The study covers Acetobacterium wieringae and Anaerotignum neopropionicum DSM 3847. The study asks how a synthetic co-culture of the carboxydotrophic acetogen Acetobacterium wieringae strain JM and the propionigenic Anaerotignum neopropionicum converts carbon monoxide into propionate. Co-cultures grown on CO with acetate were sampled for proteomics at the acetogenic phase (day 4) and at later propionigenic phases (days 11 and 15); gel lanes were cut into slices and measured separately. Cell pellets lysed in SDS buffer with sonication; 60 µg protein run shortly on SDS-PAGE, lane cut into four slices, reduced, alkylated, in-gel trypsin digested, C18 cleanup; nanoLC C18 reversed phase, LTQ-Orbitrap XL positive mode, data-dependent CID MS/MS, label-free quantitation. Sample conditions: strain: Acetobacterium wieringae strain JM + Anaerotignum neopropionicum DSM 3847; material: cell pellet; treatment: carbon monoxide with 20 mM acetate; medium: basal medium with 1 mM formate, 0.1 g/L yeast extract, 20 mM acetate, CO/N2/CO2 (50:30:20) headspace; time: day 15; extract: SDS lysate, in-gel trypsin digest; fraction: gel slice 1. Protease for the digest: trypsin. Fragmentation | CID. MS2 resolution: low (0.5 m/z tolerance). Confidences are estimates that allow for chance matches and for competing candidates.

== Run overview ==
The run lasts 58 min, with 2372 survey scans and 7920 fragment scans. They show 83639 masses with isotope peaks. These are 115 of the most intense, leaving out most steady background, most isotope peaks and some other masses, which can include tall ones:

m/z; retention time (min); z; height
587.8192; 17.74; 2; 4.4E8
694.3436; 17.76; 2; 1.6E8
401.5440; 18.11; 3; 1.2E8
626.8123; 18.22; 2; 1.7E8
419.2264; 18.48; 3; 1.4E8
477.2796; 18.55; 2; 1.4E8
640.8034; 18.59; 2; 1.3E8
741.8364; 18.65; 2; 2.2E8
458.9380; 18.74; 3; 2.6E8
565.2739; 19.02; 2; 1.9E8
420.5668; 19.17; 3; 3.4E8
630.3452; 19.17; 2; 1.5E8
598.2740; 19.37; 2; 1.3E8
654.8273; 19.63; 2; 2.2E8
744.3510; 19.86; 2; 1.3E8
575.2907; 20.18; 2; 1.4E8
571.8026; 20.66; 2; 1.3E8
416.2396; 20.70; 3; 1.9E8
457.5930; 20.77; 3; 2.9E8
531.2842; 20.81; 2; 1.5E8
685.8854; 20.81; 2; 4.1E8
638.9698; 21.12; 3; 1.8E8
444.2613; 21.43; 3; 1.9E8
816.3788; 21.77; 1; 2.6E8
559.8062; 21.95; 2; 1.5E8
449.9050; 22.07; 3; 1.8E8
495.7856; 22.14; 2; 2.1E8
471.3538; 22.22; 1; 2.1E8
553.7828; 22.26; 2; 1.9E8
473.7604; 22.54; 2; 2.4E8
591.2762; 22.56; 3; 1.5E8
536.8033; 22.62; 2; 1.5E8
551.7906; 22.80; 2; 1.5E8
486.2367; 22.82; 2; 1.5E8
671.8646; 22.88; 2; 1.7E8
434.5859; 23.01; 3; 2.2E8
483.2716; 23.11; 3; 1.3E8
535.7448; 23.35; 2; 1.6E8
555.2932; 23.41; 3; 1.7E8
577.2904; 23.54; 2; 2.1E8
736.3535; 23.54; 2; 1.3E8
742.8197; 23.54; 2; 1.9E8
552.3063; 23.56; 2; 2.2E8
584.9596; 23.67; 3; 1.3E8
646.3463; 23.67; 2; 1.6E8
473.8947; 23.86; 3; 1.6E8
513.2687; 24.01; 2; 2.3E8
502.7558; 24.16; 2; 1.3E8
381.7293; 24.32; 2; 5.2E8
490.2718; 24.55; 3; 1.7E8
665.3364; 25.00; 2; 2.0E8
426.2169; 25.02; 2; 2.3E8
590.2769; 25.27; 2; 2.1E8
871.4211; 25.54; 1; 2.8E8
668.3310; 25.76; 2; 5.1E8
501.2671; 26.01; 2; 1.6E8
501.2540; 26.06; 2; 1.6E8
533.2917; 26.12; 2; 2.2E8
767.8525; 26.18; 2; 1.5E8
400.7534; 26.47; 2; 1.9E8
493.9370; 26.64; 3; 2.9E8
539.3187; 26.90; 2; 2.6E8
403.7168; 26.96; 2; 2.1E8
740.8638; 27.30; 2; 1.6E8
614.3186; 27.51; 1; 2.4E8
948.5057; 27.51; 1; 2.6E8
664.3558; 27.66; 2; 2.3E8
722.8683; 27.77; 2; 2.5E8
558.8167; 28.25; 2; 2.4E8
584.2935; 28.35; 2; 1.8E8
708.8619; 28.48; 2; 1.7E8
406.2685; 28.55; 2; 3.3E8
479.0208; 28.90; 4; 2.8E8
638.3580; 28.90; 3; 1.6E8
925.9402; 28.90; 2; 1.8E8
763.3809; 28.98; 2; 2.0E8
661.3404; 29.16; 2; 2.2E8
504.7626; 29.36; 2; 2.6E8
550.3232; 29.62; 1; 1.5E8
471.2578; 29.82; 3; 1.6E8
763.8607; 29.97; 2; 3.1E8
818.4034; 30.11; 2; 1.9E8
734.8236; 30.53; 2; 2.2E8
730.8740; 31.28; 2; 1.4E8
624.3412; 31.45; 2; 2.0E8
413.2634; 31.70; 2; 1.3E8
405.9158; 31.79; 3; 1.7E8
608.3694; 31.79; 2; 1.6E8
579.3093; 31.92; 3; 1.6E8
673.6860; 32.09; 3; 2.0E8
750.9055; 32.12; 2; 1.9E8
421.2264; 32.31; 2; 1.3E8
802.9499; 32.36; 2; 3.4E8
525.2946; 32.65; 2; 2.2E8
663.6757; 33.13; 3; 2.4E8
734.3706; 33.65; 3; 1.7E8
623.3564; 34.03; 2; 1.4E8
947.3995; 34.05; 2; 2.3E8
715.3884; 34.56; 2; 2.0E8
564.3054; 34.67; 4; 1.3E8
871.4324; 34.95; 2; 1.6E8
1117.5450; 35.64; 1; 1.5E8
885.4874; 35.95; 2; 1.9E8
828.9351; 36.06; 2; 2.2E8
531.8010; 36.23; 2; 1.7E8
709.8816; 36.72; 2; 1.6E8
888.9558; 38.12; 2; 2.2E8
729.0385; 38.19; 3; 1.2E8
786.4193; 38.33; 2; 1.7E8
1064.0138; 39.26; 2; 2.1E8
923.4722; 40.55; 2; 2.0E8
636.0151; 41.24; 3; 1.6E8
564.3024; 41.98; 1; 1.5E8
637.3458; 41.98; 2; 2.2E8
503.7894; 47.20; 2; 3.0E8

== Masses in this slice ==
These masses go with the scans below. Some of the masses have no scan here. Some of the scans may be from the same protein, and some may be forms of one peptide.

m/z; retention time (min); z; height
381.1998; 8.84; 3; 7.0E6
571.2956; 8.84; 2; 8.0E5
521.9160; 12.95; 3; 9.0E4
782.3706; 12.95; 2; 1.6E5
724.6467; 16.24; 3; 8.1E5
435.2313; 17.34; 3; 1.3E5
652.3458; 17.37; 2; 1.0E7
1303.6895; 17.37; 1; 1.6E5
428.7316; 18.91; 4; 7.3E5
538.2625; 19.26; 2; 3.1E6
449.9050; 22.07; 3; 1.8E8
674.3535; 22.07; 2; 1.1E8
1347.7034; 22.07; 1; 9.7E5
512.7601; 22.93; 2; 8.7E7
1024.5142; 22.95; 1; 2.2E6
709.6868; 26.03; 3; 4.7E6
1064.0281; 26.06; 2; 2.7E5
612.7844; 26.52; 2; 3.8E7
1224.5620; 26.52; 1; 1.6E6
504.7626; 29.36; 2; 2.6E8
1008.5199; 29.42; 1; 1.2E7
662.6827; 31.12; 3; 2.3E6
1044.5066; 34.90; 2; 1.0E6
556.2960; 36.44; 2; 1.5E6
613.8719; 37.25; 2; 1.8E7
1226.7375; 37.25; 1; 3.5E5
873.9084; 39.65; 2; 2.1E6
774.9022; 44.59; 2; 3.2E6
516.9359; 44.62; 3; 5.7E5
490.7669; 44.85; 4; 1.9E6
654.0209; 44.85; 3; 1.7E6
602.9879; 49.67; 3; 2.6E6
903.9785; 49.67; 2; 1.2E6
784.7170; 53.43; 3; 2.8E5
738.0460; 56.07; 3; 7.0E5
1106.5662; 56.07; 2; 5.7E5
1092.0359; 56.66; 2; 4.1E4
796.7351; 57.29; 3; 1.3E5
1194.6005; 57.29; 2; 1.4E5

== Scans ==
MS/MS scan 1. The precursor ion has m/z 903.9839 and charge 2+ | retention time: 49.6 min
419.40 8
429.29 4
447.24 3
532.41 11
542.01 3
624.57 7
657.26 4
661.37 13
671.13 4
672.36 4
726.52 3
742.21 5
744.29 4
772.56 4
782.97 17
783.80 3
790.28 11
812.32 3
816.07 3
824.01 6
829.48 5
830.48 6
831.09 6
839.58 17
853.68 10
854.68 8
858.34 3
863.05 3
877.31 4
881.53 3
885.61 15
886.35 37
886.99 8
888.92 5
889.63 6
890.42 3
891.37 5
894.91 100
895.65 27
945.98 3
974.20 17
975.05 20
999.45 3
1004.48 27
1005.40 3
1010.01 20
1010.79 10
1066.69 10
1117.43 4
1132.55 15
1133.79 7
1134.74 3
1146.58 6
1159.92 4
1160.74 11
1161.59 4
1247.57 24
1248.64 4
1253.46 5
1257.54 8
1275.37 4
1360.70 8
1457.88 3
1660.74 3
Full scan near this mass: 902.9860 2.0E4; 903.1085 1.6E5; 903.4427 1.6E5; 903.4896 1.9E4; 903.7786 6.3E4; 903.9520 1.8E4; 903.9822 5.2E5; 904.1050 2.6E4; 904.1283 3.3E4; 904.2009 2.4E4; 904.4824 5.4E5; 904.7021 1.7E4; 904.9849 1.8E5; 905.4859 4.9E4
Peak identities: 532.41: y5, 661.37: y6, 790.28: y7, 1004.48: y9, 1132.55: y10, 1247.57: y11, 1360.70: y12, 782.97: y14²⁺, 839.58: y15²⁺, 447.24: b4, 1146.58: b10, 1660.74: b15, 429.29: b4-H2O, 657.26: b6-H2O, 999.45: b9-H2O, 1257.54: b11-H2O, 1457.88: b13-H2O, 886.35: b8-H2O or y8-NH3, 894.91: p-H2O²⁺, 1005.40: y9 isotope, 1248.64: y11 isotope
Best match: ELGFLDKTIEELSGQK
How sure: confident
Close rivals: none close
Protein: Carbamoyl phosphate synthase large chain (carB, A0A5D0WUA9, Acetobacterium wieringae)

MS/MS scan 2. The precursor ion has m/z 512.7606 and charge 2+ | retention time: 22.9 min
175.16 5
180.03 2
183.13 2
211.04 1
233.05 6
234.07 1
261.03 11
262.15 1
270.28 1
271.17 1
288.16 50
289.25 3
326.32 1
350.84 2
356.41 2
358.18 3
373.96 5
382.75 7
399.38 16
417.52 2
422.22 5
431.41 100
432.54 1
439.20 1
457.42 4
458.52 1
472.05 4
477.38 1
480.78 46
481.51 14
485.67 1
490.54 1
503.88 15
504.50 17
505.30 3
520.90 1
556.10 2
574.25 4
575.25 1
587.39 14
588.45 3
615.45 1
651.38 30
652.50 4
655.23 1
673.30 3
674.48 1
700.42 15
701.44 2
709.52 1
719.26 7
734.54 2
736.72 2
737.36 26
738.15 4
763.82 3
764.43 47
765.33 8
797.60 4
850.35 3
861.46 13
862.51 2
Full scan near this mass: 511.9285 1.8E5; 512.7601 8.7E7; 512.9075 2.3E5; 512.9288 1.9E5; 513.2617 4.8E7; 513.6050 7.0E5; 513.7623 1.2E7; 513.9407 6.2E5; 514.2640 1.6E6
Peak identities: 175.16: y1, 288.16: y2, 651.38: y5, 764.43: y6, 382.75: y6²⁺, 861.46: y7, 431.41: y7²⁺, 261.03: b2, 737.36: b6, 850.35: b7, 399.38: y3-H2O, 356.41: b3-H2O, 719.26: b6-H2O, 233.05: a2, 503.88: p-H2O²⁺, 652.50: y5 isotope, 765.33: y6 isotope, 862.51: y7 isotope
Best match: YPLM(ox)SEIR
How sure: confident
Close rivals: none close
Protein: Aldehyde-alcohol dehydrogenase (adhE, A0A136WFY6, Anaerotignum neopropionicum)

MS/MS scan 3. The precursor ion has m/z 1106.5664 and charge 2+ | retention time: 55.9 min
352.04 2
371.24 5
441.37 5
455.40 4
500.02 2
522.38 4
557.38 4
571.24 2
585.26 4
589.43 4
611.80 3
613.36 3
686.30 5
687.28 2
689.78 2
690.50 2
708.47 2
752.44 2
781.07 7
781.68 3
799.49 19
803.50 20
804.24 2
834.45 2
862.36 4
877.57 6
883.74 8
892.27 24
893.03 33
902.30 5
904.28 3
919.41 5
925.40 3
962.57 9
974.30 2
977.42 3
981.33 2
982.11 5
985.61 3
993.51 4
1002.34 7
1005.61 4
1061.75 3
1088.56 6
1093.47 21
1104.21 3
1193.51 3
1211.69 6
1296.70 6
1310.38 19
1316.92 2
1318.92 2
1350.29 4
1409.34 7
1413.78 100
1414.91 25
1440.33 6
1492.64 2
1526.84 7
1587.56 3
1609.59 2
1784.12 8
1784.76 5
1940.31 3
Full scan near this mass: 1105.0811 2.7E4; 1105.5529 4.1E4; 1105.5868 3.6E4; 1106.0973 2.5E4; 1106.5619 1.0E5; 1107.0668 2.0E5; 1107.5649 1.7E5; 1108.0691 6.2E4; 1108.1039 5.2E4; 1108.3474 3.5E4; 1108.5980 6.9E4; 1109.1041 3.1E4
Peak identities: 589.43: y5, 803.50: y7, 1413.78: y13, 1526.84: y14, 1784.12: y16, 892.27: y16²⁺, 985.61: y18²⁺, 686.30: b6, 799.49: b7, 1310.38: b12, 571.24: y5-H2O, 883.74: y16-H2O²⁺, 1193.51: b11-H2O, 1492.64: b14-H2O, 687.28: b6 isotope, 1414.91: y13 isotope
Best match: EIGEPC(cam)IPSEVVVTIEDAVR
How sure: fairly confident
Close rivals: none close
Protein: Carbamoyl phosphate synthase large chain (carB, A0A5D0WUA9, Acetobacterium wieringae)

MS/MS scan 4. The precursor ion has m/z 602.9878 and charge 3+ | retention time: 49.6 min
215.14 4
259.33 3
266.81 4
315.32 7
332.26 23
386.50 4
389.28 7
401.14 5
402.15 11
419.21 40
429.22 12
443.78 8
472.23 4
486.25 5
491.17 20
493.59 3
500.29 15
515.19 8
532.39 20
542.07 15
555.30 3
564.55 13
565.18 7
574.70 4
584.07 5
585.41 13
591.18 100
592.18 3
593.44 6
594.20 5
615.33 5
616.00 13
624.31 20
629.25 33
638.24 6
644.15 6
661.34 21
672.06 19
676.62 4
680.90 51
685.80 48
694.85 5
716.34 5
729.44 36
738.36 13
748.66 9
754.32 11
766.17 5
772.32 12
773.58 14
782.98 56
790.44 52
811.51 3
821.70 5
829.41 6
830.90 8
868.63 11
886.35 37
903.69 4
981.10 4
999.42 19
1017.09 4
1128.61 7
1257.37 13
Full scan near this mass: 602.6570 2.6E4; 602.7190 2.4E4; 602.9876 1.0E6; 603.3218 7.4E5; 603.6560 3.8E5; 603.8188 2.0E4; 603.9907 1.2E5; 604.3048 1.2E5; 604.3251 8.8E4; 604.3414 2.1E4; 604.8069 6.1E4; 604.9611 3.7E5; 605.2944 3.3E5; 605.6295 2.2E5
The same neutral mass as scan 1, at another charge and at about the same time. Shared peaks include that scan's y5, y6, y7 and y14²⁺.
Peak identities: 332.26: y3, 419.21: y4, 532.39: y5, 266.81: y5²⁺, 661.34: y6, 790.44: y7, 624.31: y11²⁺, 680.90: y12²⁺, 754.32: y13²⁺, 782.98: y14²⁺, 694.85: b12²⁺, 738.36: b13²⁺, 615.33: y11-H2O²⁺, 672.06: y12-H2O²⁺, 429.22: b4-H2O, 500.29: b9-H2O²⁺, 1128.61: b10-H2O, 729.44: b13-H2O²⁺, 215.14: a2, 402.15: y4-NH3 or b7²⁺
Best match: ELGFLDKTIEELSGQK
How sure: confident
Close rivals: none close
Protein: Carbamoyl phosphate synthase large chain (carB, A0A5D0WUA9, Acetobacterium wieringae)

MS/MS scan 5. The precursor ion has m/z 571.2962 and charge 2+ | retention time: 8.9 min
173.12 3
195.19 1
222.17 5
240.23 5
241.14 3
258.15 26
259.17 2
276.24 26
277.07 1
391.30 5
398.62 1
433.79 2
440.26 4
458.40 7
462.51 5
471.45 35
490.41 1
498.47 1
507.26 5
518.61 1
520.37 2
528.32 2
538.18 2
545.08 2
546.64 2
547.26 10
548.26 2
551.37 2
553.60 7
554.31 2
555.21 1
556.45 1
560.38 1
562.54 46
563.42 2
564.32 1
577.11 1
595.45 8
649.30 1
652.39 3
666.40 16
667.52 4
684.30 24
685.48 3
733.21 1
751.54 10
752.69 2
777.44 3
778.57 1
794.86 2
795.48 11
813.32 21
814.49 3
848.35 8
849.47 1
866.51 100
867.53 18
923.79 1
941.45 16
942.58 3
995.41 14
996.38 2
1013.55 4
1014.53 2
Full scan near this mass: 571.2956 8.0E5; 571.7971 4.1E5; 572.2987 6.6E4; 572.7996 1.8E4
Peak identities: 276.24: y2, 391.30: y3, 547.26: y5, 684.30: y6, 813.32: y7, 941.45: y8, 471.45: y8²⁺, 458.40: b4, 595.45: b5, 652.39: b6, 751.54: b7, 866.51: b8, 995.41: b9, 258.15: y2-H2O, 666.40: y6-H2O, 795.48: y7-H2O, 440.26: b4-H2O, 848.35: b8-H2O, 173.12: a2, 562.54: p-H2O²⁺, 548.26: y5 isotope, 685.48: y6 isotope, 752.69: b7 isotope, 814.49: y7 isotope, 867.53: b8 isotope, 942.58: y8 isotope, 996.38: b9 isotope
Best match: SIKEHGVDEK
How sure: confident
Close rivals: none close
Protein: Aldehyde-alcohol dehydrogenase (adhE, A0A136WFY6, Anaerotignum neopropionicum)

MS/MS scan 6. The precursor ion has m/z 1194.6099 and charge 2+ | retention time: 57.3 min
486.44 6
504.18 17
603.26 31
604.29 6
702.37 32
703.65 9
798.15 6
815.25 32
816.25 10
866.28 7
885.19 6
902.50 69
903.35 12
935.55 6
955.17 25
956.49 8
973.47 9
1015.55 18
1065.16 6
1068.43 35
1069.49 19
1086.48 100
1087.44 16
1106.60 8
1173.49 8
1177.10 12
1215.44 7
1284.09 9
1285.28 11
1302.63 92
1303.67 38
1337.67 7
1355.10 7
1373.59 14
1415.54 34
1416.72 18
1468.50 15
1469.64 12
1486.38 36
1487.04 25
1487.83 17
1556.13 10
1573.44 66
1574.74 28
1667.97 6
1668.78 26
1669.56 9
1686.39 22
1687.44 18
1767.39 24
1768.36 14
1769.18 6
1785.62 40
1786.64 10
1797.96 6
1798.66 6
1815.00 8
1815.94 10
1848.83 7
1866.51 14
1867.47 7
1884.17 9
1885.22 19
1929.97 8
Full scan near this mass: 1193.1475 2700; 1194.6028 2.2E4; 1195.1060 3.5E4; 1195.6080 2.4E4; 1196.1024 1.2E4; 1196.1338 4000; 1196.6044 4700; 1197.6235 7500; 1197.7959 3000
Peak identities: 504.18: y4, 603.26: y5, 702.37: y6, 902.50: y8, 1015.55: y9, 1215.44: y11, 1302.63: y12, 1415.54: y13, 1815.00: y17, 1929.97: y18, 1065.16: y20²⁺, 815.25: b8, 973.47: b10, 1173.49: b12, 1373.59: b14, 1785.62: b18, 1797.96: y17-NH3, 798.15: b8-NH3, 885.19: b9-NH3, 955.17: b10-H2O, 1068.43: b11-H2O, 1468.50: b15-H2O, 956.49: b10-NH3 or y18-H2O²⁺, 1086.48: y10 or b11, 1486.38: b15 or y14, 1573.44: b16 or y15, 1668.78: b17-H2O or y16-H2O, 604.29: y5 isotope, 816.25: b8 isotope, 903.35: y8 isotope, 1069.49: b11-H2O isotope, 1303.67: y12 isotope, 1416.72: y13 isotope, 1786.64: b18 isotope, 1815.94: y17 isotope
Best match: SGDAQDQLSAISEALSLVVENNK
How sure: fairly confident
Close rivals: none close
Protein: Methyl-accepting chemotaxis protein (FXB42_02105, A0A5D0WXC3, Acetobacterium wieringae)

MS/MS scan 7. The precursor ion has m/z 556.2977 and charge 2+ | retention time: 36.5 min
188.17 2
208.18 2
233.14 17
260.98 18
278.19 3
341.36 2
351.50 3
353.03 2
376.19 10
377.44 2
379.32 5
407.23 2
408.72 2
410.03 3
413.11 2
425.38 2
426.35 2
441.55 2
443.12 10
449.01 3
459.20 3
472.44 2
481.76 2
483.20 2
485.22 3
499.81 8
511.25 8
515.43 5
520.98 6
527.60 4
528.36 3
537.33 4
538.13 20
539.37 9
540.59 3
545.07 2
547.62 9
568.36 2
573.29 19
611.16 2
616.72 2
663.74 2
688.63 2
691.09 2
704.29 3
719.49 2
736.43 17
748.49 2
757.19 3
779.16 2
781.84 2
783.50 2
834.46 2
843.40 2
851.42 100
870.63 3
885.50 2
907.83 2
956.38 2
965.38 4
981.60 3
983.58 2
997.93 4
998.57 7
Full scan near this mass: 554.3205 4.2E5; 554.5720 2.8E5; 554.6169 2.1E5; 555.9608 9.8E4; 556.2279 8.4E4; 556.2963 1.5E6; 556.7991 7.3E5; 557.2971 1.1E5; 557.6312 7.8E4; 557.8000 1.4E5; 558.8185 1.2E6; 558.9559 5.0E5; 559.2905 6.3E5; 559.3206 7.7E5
Peak identities: 278.19: y2, 573.29: y5, 736.43: y6, 851.42: y7, 426.35: y7²⁺, 998.57: y8, 499.81: y8²⁺, 376.19: b3, 965.38: b8, 459.20: y4-NH3, 233.14: a2, 511.25: a4, 260.98: b2 or y2-NH3, 547.62: p-H2O²⁺
Best match: LFDYPVVMK
How sure: confident
Close rivals: none close
Protein: RimK family alpha-L-glutamate ligase (FXB42_08170, A0A5D0WNR7, Acetobacterium wieringae)

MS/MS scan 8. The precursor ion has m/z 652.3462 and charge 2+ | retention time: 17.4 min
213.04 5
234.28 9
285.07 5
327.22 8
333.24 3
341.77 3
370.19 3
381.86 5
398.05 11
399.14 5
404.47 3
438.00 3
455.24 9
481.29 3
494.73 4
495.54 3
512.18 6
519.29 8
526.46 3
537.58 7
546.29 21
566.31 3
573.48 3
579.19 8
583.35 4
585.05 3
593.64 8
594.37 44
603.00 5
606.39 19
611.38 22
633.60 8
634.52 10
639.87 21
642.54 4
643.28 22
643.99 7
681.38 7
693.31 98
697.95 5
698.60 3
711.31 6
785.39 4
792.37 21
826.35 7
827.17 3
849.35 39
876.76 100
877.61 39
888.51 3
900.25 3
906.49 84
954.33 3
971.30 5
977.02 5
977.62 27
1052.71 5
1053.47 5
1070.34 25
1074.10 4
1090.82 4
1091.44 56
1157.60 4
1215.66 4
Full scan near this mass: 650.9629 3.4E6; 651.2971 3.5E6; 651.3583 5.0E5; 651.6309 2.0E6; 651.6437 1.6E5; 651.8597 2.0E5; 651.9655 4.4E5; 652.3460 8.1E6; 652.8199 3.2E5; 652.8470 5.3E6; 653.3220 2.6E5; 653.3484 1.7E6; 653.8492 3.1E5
Peak identities: 234.28: y2, 333.24: y3, 519.29: y5, 606.39: y6, 693.31: y7, 792.37: y8, 849.35: y9, 906.49: y10, 977.62: y11, 1091.44: y12, 546.29: y12²⁺, 603.00: y13²⁺, 213.04: b2, 327.22: b3, 398.05: b4, 455.24: b5, 512.18: b6, 611.38: b7, 785.39: b9, 900.25: b10, 971.30: b11, 1070.34: b12, 1157.60: b13, 888.51: y10-H2O, 681.38: b8-NH3, 954.33: b11-NH3, 370.19: a4, 583.35: a7, 643.28: p-H2O²⁺
Best match: VINAGGVSSDAVSK
How sure: confident
Close rivals: none close
Protein: NAD(P)/FAD-dependent oxidoreductase (FXB42_15045, A0A5D0WI70, Acetobacterium wieringae)

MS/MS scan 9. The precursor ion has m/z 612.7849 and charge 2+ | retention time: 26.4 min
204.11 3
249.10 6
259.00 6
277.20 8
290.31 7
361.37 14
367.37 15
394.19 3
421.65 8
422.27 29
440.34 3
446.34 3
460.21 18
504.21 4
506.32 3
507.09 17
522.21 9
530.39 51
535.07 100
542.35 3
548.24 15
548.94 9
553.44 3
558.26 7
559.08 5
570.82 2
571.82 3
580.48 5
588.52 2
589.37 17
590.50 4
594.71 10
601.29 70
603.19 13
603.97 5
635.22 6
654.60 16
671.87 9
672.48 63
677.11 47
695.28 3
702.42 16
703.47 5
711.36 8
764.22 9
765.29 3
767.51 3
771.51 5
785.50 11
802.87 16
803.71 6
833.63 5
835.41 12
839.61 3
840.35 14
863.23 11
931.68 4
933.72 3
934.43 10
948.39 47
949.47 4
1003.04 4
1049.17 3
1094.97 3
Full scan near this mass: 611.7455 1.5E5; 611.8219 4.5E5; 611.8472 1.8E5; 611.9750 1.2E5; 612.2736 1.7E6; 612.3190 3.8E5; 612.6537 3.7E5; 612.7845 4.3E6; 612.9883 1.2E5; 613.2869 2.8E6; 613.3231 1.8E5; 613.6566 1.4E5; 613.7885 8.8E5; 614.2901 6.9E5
Peak identities: 204.11: y2, 367.37: y3, 530.39: y4, 601.29: y5, 672.48: y6, 785.50: y7, 948.39: y8, 548.24: y9²⁺, 277.20: b2, 440.34: b3, 553.44: b4, 695.28: b6, 767.51: y7-H2O, 931.68: y8-NH3, 259.00: b2-H2O, 422.27: b3-H2O, 840.35: b7-H2O, 249.10: a2, 949.47: y8 isotope
Best match: EM(ox)YLAAYYGK
How sure: confident
Close rivals: none close
Protein: Aldehyde-alcohol dehydrogenase (adhE, A0A136WFY6, Anaerotignum neopropionicum)

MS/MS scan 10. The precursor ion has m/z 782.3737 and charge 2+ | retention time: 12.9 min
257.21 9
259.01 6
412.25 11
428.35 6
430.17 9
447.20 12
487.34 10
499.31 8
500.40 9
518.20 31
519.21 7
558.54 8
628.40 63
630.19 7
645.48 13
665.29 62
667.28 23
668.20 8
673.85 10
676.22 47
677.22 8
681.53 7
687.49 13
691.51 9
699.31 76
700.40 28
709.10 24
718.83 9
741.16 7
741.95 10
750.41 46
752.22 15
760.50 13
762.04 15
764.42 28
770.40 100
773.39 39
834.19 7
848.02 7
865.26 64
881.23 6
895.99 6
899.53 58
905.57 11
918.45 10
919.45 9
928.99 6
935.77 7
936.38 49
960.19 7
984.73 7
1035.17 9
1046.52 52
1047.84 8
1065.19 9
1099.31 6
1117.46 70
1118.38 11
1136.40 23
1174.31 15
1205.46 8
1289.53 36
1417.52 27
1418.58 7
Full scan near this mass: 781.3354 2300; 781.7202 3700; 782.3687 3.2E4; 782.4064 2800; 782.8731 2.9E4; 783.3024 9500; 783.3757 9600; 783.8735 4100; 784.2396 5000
Peak identities: 447.20: y4, 518.20: y5, 665.29: y6, 865.26: y8, 936.38: y9, 1136.40: y11, 676.22: y13²⁺, 428.35: b4, 499.31: b5, 628.40: b6, 699.31: b7, 770.40: b8, 899.53: b9, 1046.52: b10, 1117.46: b11, 1289.53: b13, 645.48: b13²⁺, 1417.52: b14, 430.17: y4-NH3, 667.28: y13-H2O²⁺, 773.39: p-H2O²⁺, 519.21: y5 isotope, 700.40: b7 isotope, 1418.58: b14 isotope
Best match: IVSKAEAAEM(ox)AGDQQ
How sure: confident
Close rivals: none close
Protein: Large ribosomal subunit protein uL16 (rplP, A0A136WD98, Anaerotignum neopropionicum)

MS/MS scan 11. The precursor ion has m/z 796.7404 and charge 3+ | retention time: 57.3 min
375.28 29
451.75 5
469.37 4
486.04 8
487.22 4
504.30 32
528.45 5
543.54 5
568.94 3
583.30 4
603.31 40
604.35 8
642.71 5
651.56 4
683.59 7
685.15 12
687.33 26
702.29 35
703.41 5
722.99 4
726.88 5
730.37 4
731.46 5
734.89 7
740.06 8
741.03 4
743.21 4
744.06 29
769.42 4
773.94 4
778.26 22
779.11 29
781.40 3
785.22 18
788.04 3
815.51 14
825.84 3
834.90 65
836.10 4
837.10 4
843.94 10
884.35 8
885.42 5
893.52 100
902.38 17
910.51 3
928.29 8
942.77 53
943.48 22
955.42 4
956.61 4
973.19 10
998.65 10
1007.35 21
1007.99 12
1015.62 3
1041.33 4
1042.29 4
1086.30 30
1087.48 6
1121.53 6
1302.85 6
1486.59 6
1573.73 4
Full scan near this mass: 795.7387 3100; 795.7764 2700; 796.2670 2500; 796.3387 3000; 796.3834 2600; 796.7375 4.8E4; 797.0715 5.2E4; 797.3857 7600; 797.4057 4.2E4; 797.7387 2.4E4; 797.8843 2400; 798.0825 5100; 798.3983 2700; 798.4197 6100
The same neutral mass as scan 6, in a different charge state and at about the same time. Recurring here: scan 6's b10, y4, y5 and y9.
Peak identities: 375.28: y3, 504.30: y4, 603.31: y5, 815.51: y7, 1015.62: y9, 973.19: b10, 687.33: b14²⁺, 893.52: b18²⁺, 942.77: b19²⁺, 1007.35: b20²⁺, 1121.53: b22²⁺, 955.42: b10-H2O, 685.15: b7-NH3 or y6-NH3, 702.29: y6 or b7, 744.06: y14²⁺ or b15²⁺, 778.26: b16-H2O²⁺ or y15-H2O²⁺, 834.90: b17-H2O²⁺ or y16-H2O²⁺, 843.94: y16²⁺ or b17²⁺, 902.38: b9 or y8, 998.65: b20-H2O²⁺ or y9-NH3, 1086.30: b11 or y10, 604.35: y5 isotope
Best match: SGDAQDQLSAISEALSLVVENNK
How sure: confident
Close rivals: none close
Protein: Methyl-accepting chemotaxis protein (FXB42_02105, A0A5D0WXC3, Acetobacterium wieringae)

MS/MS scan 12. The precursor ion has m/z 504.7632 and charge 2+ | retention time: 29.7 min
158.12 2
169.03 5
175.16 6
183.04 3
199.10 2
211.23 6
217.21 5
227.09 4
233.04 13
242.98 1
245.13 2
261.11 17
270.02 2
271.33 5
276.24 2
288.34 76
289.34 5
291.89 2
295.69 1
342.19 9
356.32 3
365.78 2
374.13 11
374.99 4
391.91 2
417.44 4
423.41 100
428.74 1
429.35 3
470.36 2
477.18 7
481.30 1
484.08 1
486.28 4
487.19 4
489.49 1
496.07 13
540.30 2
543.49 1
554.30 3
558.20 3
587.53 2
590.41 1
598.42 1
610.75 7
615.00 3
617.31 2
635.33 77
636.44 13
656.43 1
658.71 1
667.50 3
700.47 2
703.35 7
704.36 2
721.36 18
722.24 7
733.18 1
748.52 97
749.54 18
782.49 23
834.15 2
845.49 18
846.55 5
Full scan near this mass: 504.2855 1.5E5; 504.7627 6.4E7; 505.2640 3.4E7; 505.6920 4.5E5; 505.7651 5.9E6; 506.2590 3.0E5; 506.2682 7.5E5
Against scan 2, this peptide measures about 15.99 Da lighter. The peaks in common include that scan's b2, y1 and y2. Moved by the same mass, divided by the ion's charge: that scan's b6 to 721.36, y5 to 635.33, y6 to 748.52, y7 to 845.49, y7²⁺ to 423.41.
Peak identities: 175.16: y1, 288.34: y2, 635.33: y5, 748.52: y6, 845.49: y7, 423.41: y7²⁺, 261.11: b2, 374.13: b3, 721.36: b6, 486.28: y4-H2O, 617.31: y5-H2O, 356.32: b3-H2O, 703.35: b6-H2O, 233.04: a2, 496.07: p-H2O²⁺, 374.99: b3 isotope, 636.44: y5 isotope, 704.36: b6-H2O isotope, 722.24: b6 isotope, 749.54: y6 isotope, 846.55: y7 isotope
Best match: YPLMSEIR
How sure: confident
Close rivals: none close
Protein: Aldehyde-alcohol dehydrogenase (adhE, A0A136WFY6, Anaerotignum neopropionicum)

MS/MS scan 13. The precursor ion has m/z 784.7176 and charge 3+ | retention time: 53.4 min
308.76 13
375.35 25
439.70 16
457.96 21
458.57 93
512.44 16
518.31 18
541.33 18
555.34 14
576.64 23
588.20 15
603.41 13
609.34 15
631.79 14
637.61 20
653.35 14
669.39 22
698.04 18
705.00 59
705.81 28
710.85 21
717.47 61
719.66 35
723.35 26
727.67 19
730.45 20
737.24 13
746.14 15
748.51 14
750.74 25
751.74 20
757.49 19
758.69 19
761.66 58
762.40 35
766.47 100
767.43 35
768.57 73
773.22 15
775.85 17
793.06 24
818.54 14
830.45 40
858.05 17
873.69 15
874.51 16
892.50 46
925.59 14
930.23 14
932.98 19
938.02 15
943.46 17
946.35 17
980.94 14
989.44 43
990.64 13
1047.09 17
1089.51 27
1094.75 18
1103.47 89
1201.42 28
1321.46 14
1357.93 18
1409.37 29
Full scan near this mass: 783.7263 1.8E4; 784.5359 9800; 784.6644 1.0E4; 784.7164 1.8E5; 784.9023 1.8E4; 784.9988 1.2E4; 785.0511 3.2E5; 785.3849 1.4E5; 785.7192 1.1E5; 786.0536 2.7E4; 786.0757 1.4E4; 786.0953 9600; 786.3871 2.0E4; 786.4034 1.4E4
Peak identities: 375.35: y3, 603.41: y5, 717.47: y6, 830.45: y7, 943.46: y8, 892.50: b9, 576.64: b11²⁺, 761.66: b15²⁺, 818.54: b16²⁺, 932.98: b18²⁺, 989.44: b19²⁺, 1047.09: b20²⁺, 925.59: y8-H2O, 1103.47: b21²⁺ or y21²⁺
Best match: M(ox)ASADETAVIM(ox)ADALLNDLDLK
How sure: fairly confident
Close rivals: none close
Protein: Dihydroxyacetone kinase subunit DhaK (FXB42_14125, A0A5D0WIP3, Acetobacterium wieringae)

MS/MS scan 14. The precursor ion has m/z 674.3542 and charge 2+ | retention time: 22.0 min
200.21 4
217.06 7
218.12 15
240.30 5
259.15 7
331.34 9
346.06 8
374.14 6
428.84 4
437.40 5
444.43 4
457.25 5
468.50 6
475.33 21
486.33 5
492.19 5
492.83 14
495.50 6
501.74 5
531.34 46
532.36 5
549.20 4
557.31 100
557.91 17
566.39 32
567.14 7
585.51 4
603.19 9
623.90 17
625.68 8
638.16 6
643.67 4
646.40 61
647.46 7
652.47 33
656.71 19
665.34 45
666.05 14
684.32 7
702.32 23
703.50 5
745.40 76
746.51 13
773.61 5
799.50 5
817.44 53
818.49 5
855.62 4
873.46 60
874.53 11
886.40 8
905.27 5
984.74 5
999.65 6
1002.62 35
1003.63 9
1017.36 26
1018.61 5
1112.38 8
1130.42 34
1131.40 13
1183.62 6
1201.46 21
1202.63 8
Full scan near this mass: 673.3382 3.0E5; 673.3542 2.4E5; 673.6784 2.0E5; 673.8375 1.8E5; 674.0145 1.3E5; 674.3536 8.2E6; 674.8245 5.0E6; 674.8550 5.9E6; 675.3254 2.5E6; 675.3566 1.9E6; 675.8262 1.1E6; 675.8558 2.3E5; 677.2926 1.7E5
Peak identities: 218.12: y2, 331.34: y3, 444.43: y4, 531.34: y5, 646.40: y6, 745.40: y7, 873.46: y8, 437.40: y8²⁺, 1002.62: y9, 501.74: y9²⁺, 566.39: y10²⁺, 623.90: y11²⁺, 217.06: b2, 346.06: b3, 475.33: b4, 603.19: b5, 702.32: b6, 817.44: b7, 1017.36: b9, 1130.42: b10, 1201.46: b11, 855.62: y8-H2O, 492.83: y9-H2O²⁺, 457.25: b4-H2O, 684.32: b6-H2O, 886.40: b8-H2O, 1112.38: b10-H2O, 1183.62: b11-H2O, 665.34: p-H2O²⁺, 532.36: y5 isotope, 647.46: y6 isotope, 703.50: b6 isotope, 746.51: y7 isotope, 818.49: b7 isotope, 874.53: y8 isotope, 1003.63: y9 isotope, 1131.40: b10 isotope, 1202.63: b11 isotope
Best match: TDEEKVDSLIAK
How sure: confident
Close rivals: none close
Protein: Aldehyde-alcohol dehydrogenase (adhE, A0A136WFY6, Anaerotignum neopropionicum)

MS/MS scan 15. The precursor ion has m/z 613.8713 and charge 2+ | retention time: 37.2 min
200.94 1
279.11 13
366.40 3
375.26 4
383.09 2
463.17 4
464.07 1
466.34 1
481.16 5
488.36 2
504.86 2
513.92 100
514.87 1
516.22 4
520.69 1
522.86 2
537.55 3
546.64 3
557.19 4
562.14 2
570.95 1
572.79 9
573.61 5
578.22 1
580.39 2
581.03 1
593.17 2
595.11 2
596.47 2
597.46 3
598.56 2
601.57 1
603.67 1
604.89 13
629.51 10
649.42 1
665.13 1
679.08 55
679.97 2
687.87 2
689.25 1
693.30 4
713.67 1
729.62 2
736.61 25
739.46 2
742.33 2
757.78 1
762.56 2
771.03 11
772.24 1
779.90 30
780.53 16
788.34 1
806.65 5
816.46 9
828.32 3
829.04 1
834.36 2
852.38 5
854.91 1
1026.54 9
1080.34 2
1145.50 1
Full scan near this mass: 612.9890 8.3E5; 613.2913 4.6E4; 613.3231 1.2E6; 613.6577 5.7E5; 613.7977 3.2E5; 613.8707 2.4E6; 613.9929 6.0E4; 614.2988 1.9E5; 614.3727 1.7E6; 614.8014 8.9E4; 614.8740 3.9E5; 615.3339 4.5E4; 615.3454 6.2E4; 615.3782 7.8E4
Peak identities: 375.26: y3, 816.46: y7, 1026.54: y9, 513.92: y9²⁺, 557.19: y10²⁺, 852.38: b8, 834.36: b8-H2O, 604.89: p-H2O²⁺
Best match: LSPISQILVEK
How sure: confident
Close rivals: none close
Protein: Carbamoyl phosphate synthase large chain (carB, A0A5D0WUA9, Acetobacterium wieringae)

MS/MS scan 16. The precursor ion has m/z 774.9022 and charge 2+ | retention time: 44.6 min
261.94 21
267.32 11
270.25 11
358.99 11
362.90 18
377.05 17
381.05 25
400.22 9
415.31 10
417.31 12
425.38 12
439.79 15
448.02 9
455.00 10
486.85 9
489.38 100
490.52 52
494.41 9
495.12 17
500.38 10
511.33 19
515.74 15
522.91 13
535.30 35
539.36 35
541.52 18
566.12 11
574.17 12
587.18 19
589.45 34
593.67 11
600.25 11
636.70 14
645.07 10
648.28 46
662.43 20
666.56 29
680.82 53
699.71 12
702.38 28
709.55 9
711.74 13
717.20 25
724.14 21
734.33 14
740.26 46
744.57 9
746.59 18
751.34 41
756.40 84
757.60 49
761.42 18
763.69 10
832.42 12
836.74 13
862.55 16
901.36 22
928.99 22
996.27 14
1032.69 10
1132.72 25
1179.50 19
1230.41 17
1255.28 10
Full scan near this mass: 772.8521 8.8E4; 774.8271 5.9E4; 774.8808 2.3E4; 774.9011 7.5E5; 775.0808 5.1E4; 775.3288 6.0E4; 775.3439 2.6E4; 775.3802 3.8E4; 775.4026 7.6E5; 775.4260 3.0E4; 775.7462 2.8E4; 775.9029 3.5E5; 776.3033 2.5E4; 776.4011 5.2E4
Peak identities: 535.30: y4, 648.28: y5, 761.42: y6, 832.42: y7, 1132.72: y10, 680.82: y12²⁺, 417.31: b4, 589.45: b6, 717.20: b7, 901.36: b9, 500.38: b5-H2O
Best match: TSLDTAQALLDC(cam)LK
How sure: confident
Close rivals: none close
Protein: Carbamoyl phosphate synthase large chain (carB, A0A5D0WUA9, Acetobacterium wieringae)

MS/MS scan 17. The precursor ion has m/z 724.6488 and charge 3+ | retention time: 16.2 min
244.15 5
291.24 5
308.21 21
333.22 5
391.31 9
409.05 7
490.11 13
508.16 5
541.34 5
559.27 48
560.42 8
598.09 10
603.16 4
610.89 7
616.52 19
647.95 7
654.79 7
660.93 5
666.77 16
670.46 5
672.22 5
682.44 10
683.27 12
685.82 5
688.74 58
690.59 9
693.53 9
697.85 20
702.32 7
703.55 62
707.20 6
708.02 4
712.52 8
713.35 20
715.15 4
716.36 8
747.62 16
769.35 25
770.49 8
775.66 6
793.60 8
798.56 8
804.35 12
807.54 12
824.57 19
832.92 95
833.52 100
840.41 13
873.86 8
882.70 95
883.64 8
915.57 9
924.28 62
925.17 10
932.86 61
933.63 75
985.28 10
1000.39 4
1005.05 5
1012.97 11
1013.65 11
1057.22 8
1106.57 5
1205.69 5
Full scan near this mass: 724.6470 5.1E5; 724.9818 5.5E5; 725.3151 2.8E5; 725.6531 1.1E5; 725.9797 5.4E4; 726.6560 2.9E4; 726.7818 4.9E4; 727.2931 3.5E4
Peak identities: 333.22: y3, 559.27: y5, 672.22: y6, 769.35: y7, 840.41: y8, 1000.39: y9, 598.09: y11²⁺, 654.79: y12²⁺, 690.59: y13²⁺, 747.62: y14²⁺, 804.35: y15²⁺, 832.92: y16²⁺, 882.70: y17²⁺, 932.86: y18²⁺, 1012.97: y19²⁺, 308.21: b2, 409.05: b3, 508.16: b4, 666.77: b12²⁺, 702.32: b13²⁺, 807.54: b15²⁺, 985.28: b18²⁺, 1013.65: b19²⁺, 541.34: y5-H2O, 490.11: b4-H2O, 693.53: b13-H2O²⁺, 798.56: b15-H2O²⁺, 560.42: y5 isotope, 770.49: y7 isotope
Best match: M(ox)C(cam)TVGNNANHGC(cam)APIPEEGK
How sure: confident
Close rivals: none close
Protein: Iron-sulfur cluster assembly scaffold protein (FXB42_11935, A0A5D0WL89, Acetobacterium wieringae)

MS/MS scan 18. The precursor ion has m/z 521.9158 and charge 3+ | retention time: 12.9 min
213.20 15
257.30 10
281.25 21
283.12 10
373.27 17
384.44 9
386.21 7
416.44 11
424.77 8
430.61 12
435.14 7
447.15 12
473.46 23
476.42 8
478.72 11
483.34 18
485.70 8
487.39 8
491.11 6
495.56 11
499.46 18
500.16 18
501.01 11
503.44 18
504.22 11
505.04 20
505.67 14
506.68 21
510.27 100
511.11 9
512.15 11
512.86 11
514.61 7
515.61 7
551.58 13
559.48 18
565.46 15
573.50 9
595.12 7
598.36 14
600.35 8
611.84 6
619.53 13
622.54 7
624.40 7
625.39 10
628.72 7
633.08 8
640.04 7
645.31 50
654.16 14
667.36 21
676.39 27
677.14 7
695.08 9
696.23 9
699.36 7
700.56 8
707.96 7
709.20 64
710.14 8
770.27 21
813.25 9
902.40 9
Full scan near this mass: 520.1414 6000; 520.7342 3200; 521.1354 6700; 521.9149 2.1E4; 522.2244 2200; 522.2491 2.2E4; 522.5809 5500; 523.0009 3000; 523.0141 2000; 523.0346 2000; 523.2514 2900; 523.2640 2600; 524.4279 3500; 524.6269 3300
Same neutral mass as scan 10, in a different charge state and at about the same time. Recurring here: scan 10's b5, b7, b13²⁺, y4 and y13²⁺.
Peak identities: 447.15: y4, 633.08: y12²⁺, 676.39: y13²⁺, 213.20: b2, 499.46: b5, 699.36: b7, 559.48: b11²⁺, 645.31: b13²⁺, 709.20: b14²⁺
Best match: IVSKAEAAEM(ox)AGDQQ
How sure: confident
Close rivals: none close
Protein: Large ribosomal subunit protein uL16 (rplP, A0A136WD98, Anaerotignum neopropionicum)

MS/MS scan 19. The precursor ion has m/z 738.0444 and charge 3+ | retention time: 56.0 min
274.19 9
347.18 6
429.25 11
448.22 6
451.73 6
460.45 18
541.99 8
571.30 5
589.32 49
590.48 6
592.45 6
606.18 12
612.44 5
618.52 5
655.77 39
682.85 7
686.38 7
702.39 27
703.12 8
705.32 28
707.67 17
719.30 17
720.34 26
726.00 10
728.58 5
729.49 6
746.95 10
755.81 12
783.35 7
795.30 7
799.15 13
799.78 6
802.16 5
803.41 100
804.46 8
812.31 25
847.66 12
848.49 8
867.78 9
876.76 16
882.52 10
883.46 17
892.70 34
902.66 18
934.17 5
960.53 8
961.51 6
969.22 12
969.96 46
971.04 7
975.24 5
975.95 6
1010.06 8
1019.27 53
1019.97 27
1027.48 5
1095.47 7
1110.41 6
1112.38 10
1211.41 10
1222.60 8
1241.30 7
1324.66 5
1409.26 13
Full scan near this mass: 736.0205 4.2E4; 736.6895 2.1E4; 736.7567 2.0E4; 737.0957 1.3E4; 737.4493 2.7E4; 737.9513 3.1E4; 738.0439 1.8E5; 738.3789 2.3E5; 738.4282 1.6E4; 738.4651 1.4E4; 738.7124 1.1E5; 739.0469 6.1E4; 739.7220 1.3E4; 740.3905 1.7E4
The same neutral mass as scan 3, in a different charge state and at about the same time. The peaks in common include scan 3's b6, b7, y5, y7 and y16²⁺.
Peak identities: 274.19: y2, 460.45: y4, 589.32: y5, 702.39: y6, 803.41: y7, 902.66: y8, 451.73: y8²⁺, 707.67: y13²⁺, 892.70: y16²⁺, 429.25: b4, 686.38: b6, 799.15: b7, 1112.38: b10, 1211.41: b11, 655.77: b12²⁺, 705.32: b13²⁺, 755.81: b14²⁺, 812.31: b15²⁺, 876.76: b16²⁺, 969.96: b18²⁺, 1019.27: b19²⁺, 571.30: y5-H2O, 541.99: y10-H2O²⁺, 883.46: y16-H2O²⁺, 746.95: b14-H2O²⁺, 590.48: y5 isotope, 804.46: y7 isotope
Best match: EIGEPC(cam)IPSEVVVTIEDAVR
How sure: confident
Close rivals: none close
Protein: Carbamoyl phosphate synthase large chain (carB, A0A5D0WUA9, Acetobacterium wieringae)

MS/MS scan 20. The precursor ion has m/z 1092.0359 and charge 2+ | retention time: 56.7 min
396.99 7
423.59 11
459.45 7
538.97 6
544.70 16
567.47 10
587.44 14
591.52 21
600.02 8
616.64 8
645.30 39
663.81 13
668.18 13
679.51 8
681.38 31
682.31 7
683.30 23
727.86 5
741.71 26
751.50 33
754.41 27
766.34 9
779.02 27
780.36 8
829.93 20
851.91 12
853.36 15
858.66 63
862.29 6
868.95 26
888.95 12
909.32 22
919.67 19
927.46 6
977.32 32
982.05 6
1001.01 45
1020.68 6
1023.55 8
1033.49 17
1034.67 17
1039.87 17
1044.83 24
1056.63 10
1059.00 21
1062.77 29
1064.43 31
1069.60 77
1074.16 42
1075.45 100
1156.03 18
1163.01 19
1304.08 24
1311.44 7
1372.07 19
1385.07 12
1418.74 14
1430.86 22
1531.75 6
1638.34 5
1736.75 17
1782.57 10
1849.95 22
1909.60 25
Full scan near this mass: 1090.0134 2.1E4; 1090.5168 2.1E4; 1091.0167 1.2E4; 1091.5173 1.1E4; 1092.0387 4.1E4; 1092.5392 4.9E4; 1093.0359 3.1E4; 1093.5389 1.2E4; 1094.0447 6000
Peak identities: nothing assigned
Best match: unassigned

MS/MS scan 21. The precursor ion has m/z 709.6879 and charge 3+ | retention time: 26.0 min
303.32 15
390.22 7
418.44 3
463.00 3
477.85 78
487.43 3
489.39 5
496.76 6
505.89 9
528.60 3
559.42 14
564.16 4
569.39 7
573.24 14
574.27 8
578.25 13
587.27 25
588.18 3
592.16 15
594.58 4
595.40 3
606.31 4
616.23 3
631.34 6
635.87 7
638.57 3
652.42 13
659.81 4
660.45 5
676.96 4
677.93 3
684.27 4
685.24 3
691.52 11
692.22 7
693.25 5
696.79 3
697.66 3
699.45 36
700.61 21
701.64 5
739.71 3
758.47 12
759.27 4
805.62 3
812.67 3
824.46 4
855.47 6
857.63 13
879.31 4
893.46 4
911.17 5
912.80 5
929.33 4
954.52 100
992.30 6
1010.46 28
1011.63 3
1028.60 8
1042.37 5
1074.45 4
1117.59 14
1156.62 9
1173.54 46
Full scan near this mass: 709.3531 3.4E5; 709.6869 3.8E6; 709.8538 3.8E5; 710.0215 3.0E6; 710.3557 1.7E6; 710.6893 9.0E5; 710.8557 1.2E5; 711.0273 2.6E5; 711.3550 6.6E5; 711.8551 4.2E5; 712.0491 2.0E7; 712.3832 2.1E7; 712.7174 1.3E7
Peak identities: 303.32: y2, 857.63: y7, 954.52: y8, 477.85: y8²⁺, 1117.59: y9, 559.42: y9²⁺, 652.42: y11²⁺, 1028.60: y19²⁺, 824.46: b9, 1010.46: b11, 505.89: b11²⁺, 1173.54: b12, 587.27: b12²⁺, 635.87: b13²⁺, 855.47: b17²⁺, 606.31: b7-H2O, 893.46: b10-H2O, 578.25: b12-H2O²⁺, 1011.63: b11 isotope
Best match: AGVHSGDSISVYPPQTLDQR
How sure: fairly confident
Close rivals: none close
Protein: Carbamoyl phosphate synthase large chain (carB, A0A5D0WUA9, Acetobacterium wieringae)

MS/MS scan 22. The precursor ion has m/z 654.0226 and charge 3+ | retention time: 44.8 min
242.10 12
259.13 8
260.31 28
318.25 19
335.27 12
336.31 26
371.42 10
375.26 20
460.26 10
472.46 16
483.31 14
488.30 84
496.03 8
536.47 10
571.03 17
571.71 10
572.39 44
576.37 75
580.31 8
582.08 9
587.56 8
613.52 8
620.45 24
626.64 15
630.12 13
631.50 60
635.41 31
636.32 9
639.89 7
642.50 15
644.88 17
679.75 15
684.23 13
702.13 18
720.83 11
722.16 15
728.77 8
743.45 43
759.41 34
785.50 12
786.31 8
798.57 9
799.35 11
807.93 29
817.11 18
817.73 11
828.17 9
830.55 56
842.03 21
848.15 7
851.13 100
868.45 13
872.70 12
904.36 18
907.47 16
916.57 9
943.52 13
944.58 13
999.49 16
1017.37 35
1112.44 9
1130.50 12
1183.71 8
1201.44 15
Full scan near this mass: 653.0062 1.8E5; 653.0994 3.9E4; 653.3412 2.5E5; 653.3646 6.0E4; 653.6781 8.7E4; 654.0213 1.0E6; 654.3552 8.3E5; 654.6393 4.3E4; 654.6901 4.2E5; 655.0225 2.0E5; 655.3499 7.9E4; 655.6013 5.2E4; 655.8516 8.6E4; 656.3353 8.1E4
Relative to scan 14, this peptide measures about 612.35 Da heavier. Recurring here: scan 14's b6, b9, b10 and b11. Shifted by that mass, divided by the ion's charge: scan 14's y2 to 830.55 (y7 here), y3 to 943.52 (y8 here), y8²⁺ to 743.45 (y13²⁺ here), y9²⁺ to 807.93 (y14²⁺ here), y10²⁺ to 872.70 (y15²⁺ here).
Peak identities: 260.31: y2, 631.50: y5, 759.41: y6, 830.55: y7, 943.52: y8, 472.46: y8²⁺, 572.39: y10²⁺, 630.12: y11²⁺, 679.75: y12²⁺, 743.45: y13²⁺, 496.03: y13³⁺, 807.93: y14²⁺, 872.70: y15²⁺, 582.08: y15³⁺, 620.45: y16³⁺, 702.13: b6, 904.36: b8, 1017.37: b9, 1130.50: b10, 1201.44: b11, 722.16: b13²⁺, 851.13: b15²⁺, 907.47: b16²⁺, 242.10: y2-H2O, 684.23: b6-H2O, 842.03: b15-H2O²⁺
Best match: TDEEKVDSLIAKIEELK
How sure: confident
Close rivals: none close
Protein: Aldehyde-alcohol dehydrogenase (adhE, A0A136WFY6, Anaerotignum neopropionicum)

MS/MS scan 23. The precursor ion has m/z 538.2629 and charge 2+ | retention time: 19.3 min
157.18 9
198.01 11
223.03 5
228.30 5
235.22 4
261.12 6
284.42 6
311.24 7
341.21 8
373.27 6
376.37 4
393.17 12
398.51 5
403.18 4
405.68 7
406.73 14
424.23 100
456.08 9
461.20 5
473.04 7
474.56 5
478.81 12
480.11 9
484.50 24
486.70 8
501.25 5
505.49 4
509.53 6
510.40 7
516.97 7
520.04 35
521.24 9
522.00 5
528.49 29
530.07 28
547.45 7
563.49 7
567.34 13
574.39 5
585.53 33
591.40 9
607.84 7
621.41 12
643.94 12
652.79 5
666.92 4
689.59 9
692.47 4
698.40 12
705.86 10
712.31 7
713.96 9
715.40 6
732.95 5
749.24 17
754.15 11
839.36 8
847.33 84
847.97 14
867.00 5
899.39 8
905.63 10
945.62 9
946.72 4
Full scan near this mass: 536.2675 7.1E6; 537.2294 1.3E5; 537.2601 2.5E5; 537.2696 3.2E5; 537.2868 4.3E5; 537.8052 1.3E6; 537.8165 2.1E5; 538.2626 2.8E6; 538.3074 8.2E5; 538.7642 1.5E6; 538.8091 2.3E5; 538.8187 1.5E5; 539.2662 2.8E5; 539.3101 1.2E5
Peak identities: nothing assigned
Best match: not identified

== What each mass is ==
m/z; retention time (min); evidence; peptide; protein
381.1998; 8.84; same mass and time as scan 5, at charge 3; SIKEHGVDEK; adhE
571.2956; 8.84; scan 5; SIKEHGVDEK; adhE
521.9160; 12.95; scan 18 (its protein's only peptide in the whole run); IVSKAEAAEM(ox)AGDQQ; rplP (rests on one peptide)
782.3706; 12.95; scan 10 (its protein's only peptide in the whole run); IVSKAEAAEM(ox)AGDQQ; rplP (rests on one peptide)
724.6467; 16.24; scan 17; M(ox)C(cam)TVGNNANHGC(cam)APIPEEGK; Iron-sulfur cluster assembly scaffold protein (A0A5D0WL89)
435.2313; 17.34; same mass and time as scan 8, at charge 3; VINAGGVSSDAVSK; NAD(P)/FAD-dependent oxidoreductase (A0A5D0WI70)
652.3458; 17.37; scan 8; VINAGGVSSDAVSK; NAD(P)/FAD-dependent oxidoreductase (A0A5D0WI70)
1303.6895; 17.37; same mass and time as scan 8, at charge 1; VINAGGVSSDAVSK; NAD(P)/FAD-dependent oxidoreductase (A0A5D0WI70)
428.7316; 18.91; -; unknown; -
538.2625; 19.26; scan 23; unknown; -
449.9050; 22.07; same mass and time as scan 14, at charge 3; TDEEKVDSLIAK; adhE
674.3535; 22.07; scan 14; TDEEKVDSLIAK; adhE
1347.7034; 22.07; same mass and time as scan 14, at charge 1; TDEEKVDSLIAK; adhE
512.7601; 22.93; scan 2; YPLM(ox)SEIR; adhE
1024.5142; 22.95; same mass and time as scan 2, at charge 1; YPLM(ox)SEIR; adhE
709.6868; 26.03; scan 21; AGVHSGDSISVYPPQTLDQR; carB
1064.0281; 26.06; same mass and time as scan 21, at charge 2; AGVHSGDSISVYPPQTLDQR; carB
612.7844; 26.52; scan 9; EM(ox)YLAAYYGK; adhE
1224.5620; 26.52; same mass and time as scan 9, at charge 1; EM(ox)YLAAYYGK; adhE
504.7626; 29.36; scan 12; YPLMSEIR; adhE
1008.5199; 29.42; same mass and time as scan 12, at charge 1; YPLMSEIR; adhE
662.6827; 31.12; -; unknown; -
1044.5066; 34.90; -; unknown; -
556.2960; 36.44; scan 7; LFDYPVVMK; RimK family alpha-L-glutamate ligase (A0A5D0WNR7)
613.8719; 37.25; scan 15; LSPISQILVEK; carB
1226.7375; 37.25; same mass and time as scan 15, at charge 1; LSPISQILVEK; carB
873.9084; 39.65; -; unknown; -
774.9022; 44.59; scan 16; TSLDTAQALLDC(cam)LK; carB
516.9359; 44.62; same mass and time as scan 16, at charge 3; TSLDTAQALLDC(cam)LK; carB
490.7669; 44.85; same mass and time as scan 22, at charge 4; TDEEKVDSLIAKIEELK; adhE
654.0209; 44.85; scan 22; TDEEKVDSLIAKIEELK; adhE
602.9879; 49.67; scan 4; ELGFLDKTIEELSGQK; carB
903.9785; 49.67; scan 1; ELGFLDKTIEELSGQK; carB
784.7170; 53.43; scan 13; M(ox)ASADETAVIM(ox)ADALLNDLDLK; Dihydroxyacetone kinase subunit DhaK (A0A5D0WIP3)
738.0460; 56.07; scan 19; EIGEPC(cam)IPSEVVVTIEDAVR; carB
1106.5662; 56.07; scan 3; EIGEPC(cam)IPSEVVVTIEDAVR; carB
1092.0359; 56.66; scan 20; unknown; -
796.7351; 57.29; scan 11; SGDAQDQLSAISEALSLVVENNK; Methyl-accepting chemotaxis protein (A0A5D0WXC3)
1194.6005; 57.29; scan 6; SGDAQDQLSAISEALSLVVENNK; Methyl-accepting chemotaxis protein (A0A5D0WXC3)

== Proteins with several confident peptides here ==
- Scans 1, 3, 4, 15, 16, 19 and 21: 5 peptides of Carbamoyl phosphate synthase large chain (carB, A0A5D0WUA9, Acetobacterium wieringae). These scans cover residues 138-157, 198-208, 487-502, 776-795 and 1036-1049 of its 1066 residues.
- Scans 2, 5, 9, 12, 14 and 22: 5 peptides of Aldehyde-alcohol dehydrogenase (adhE, A0A136WFY6, Anaerotignum neopropionicum). These scans cover residues 805-821, 829-838 and 863-880 of its 880 residues.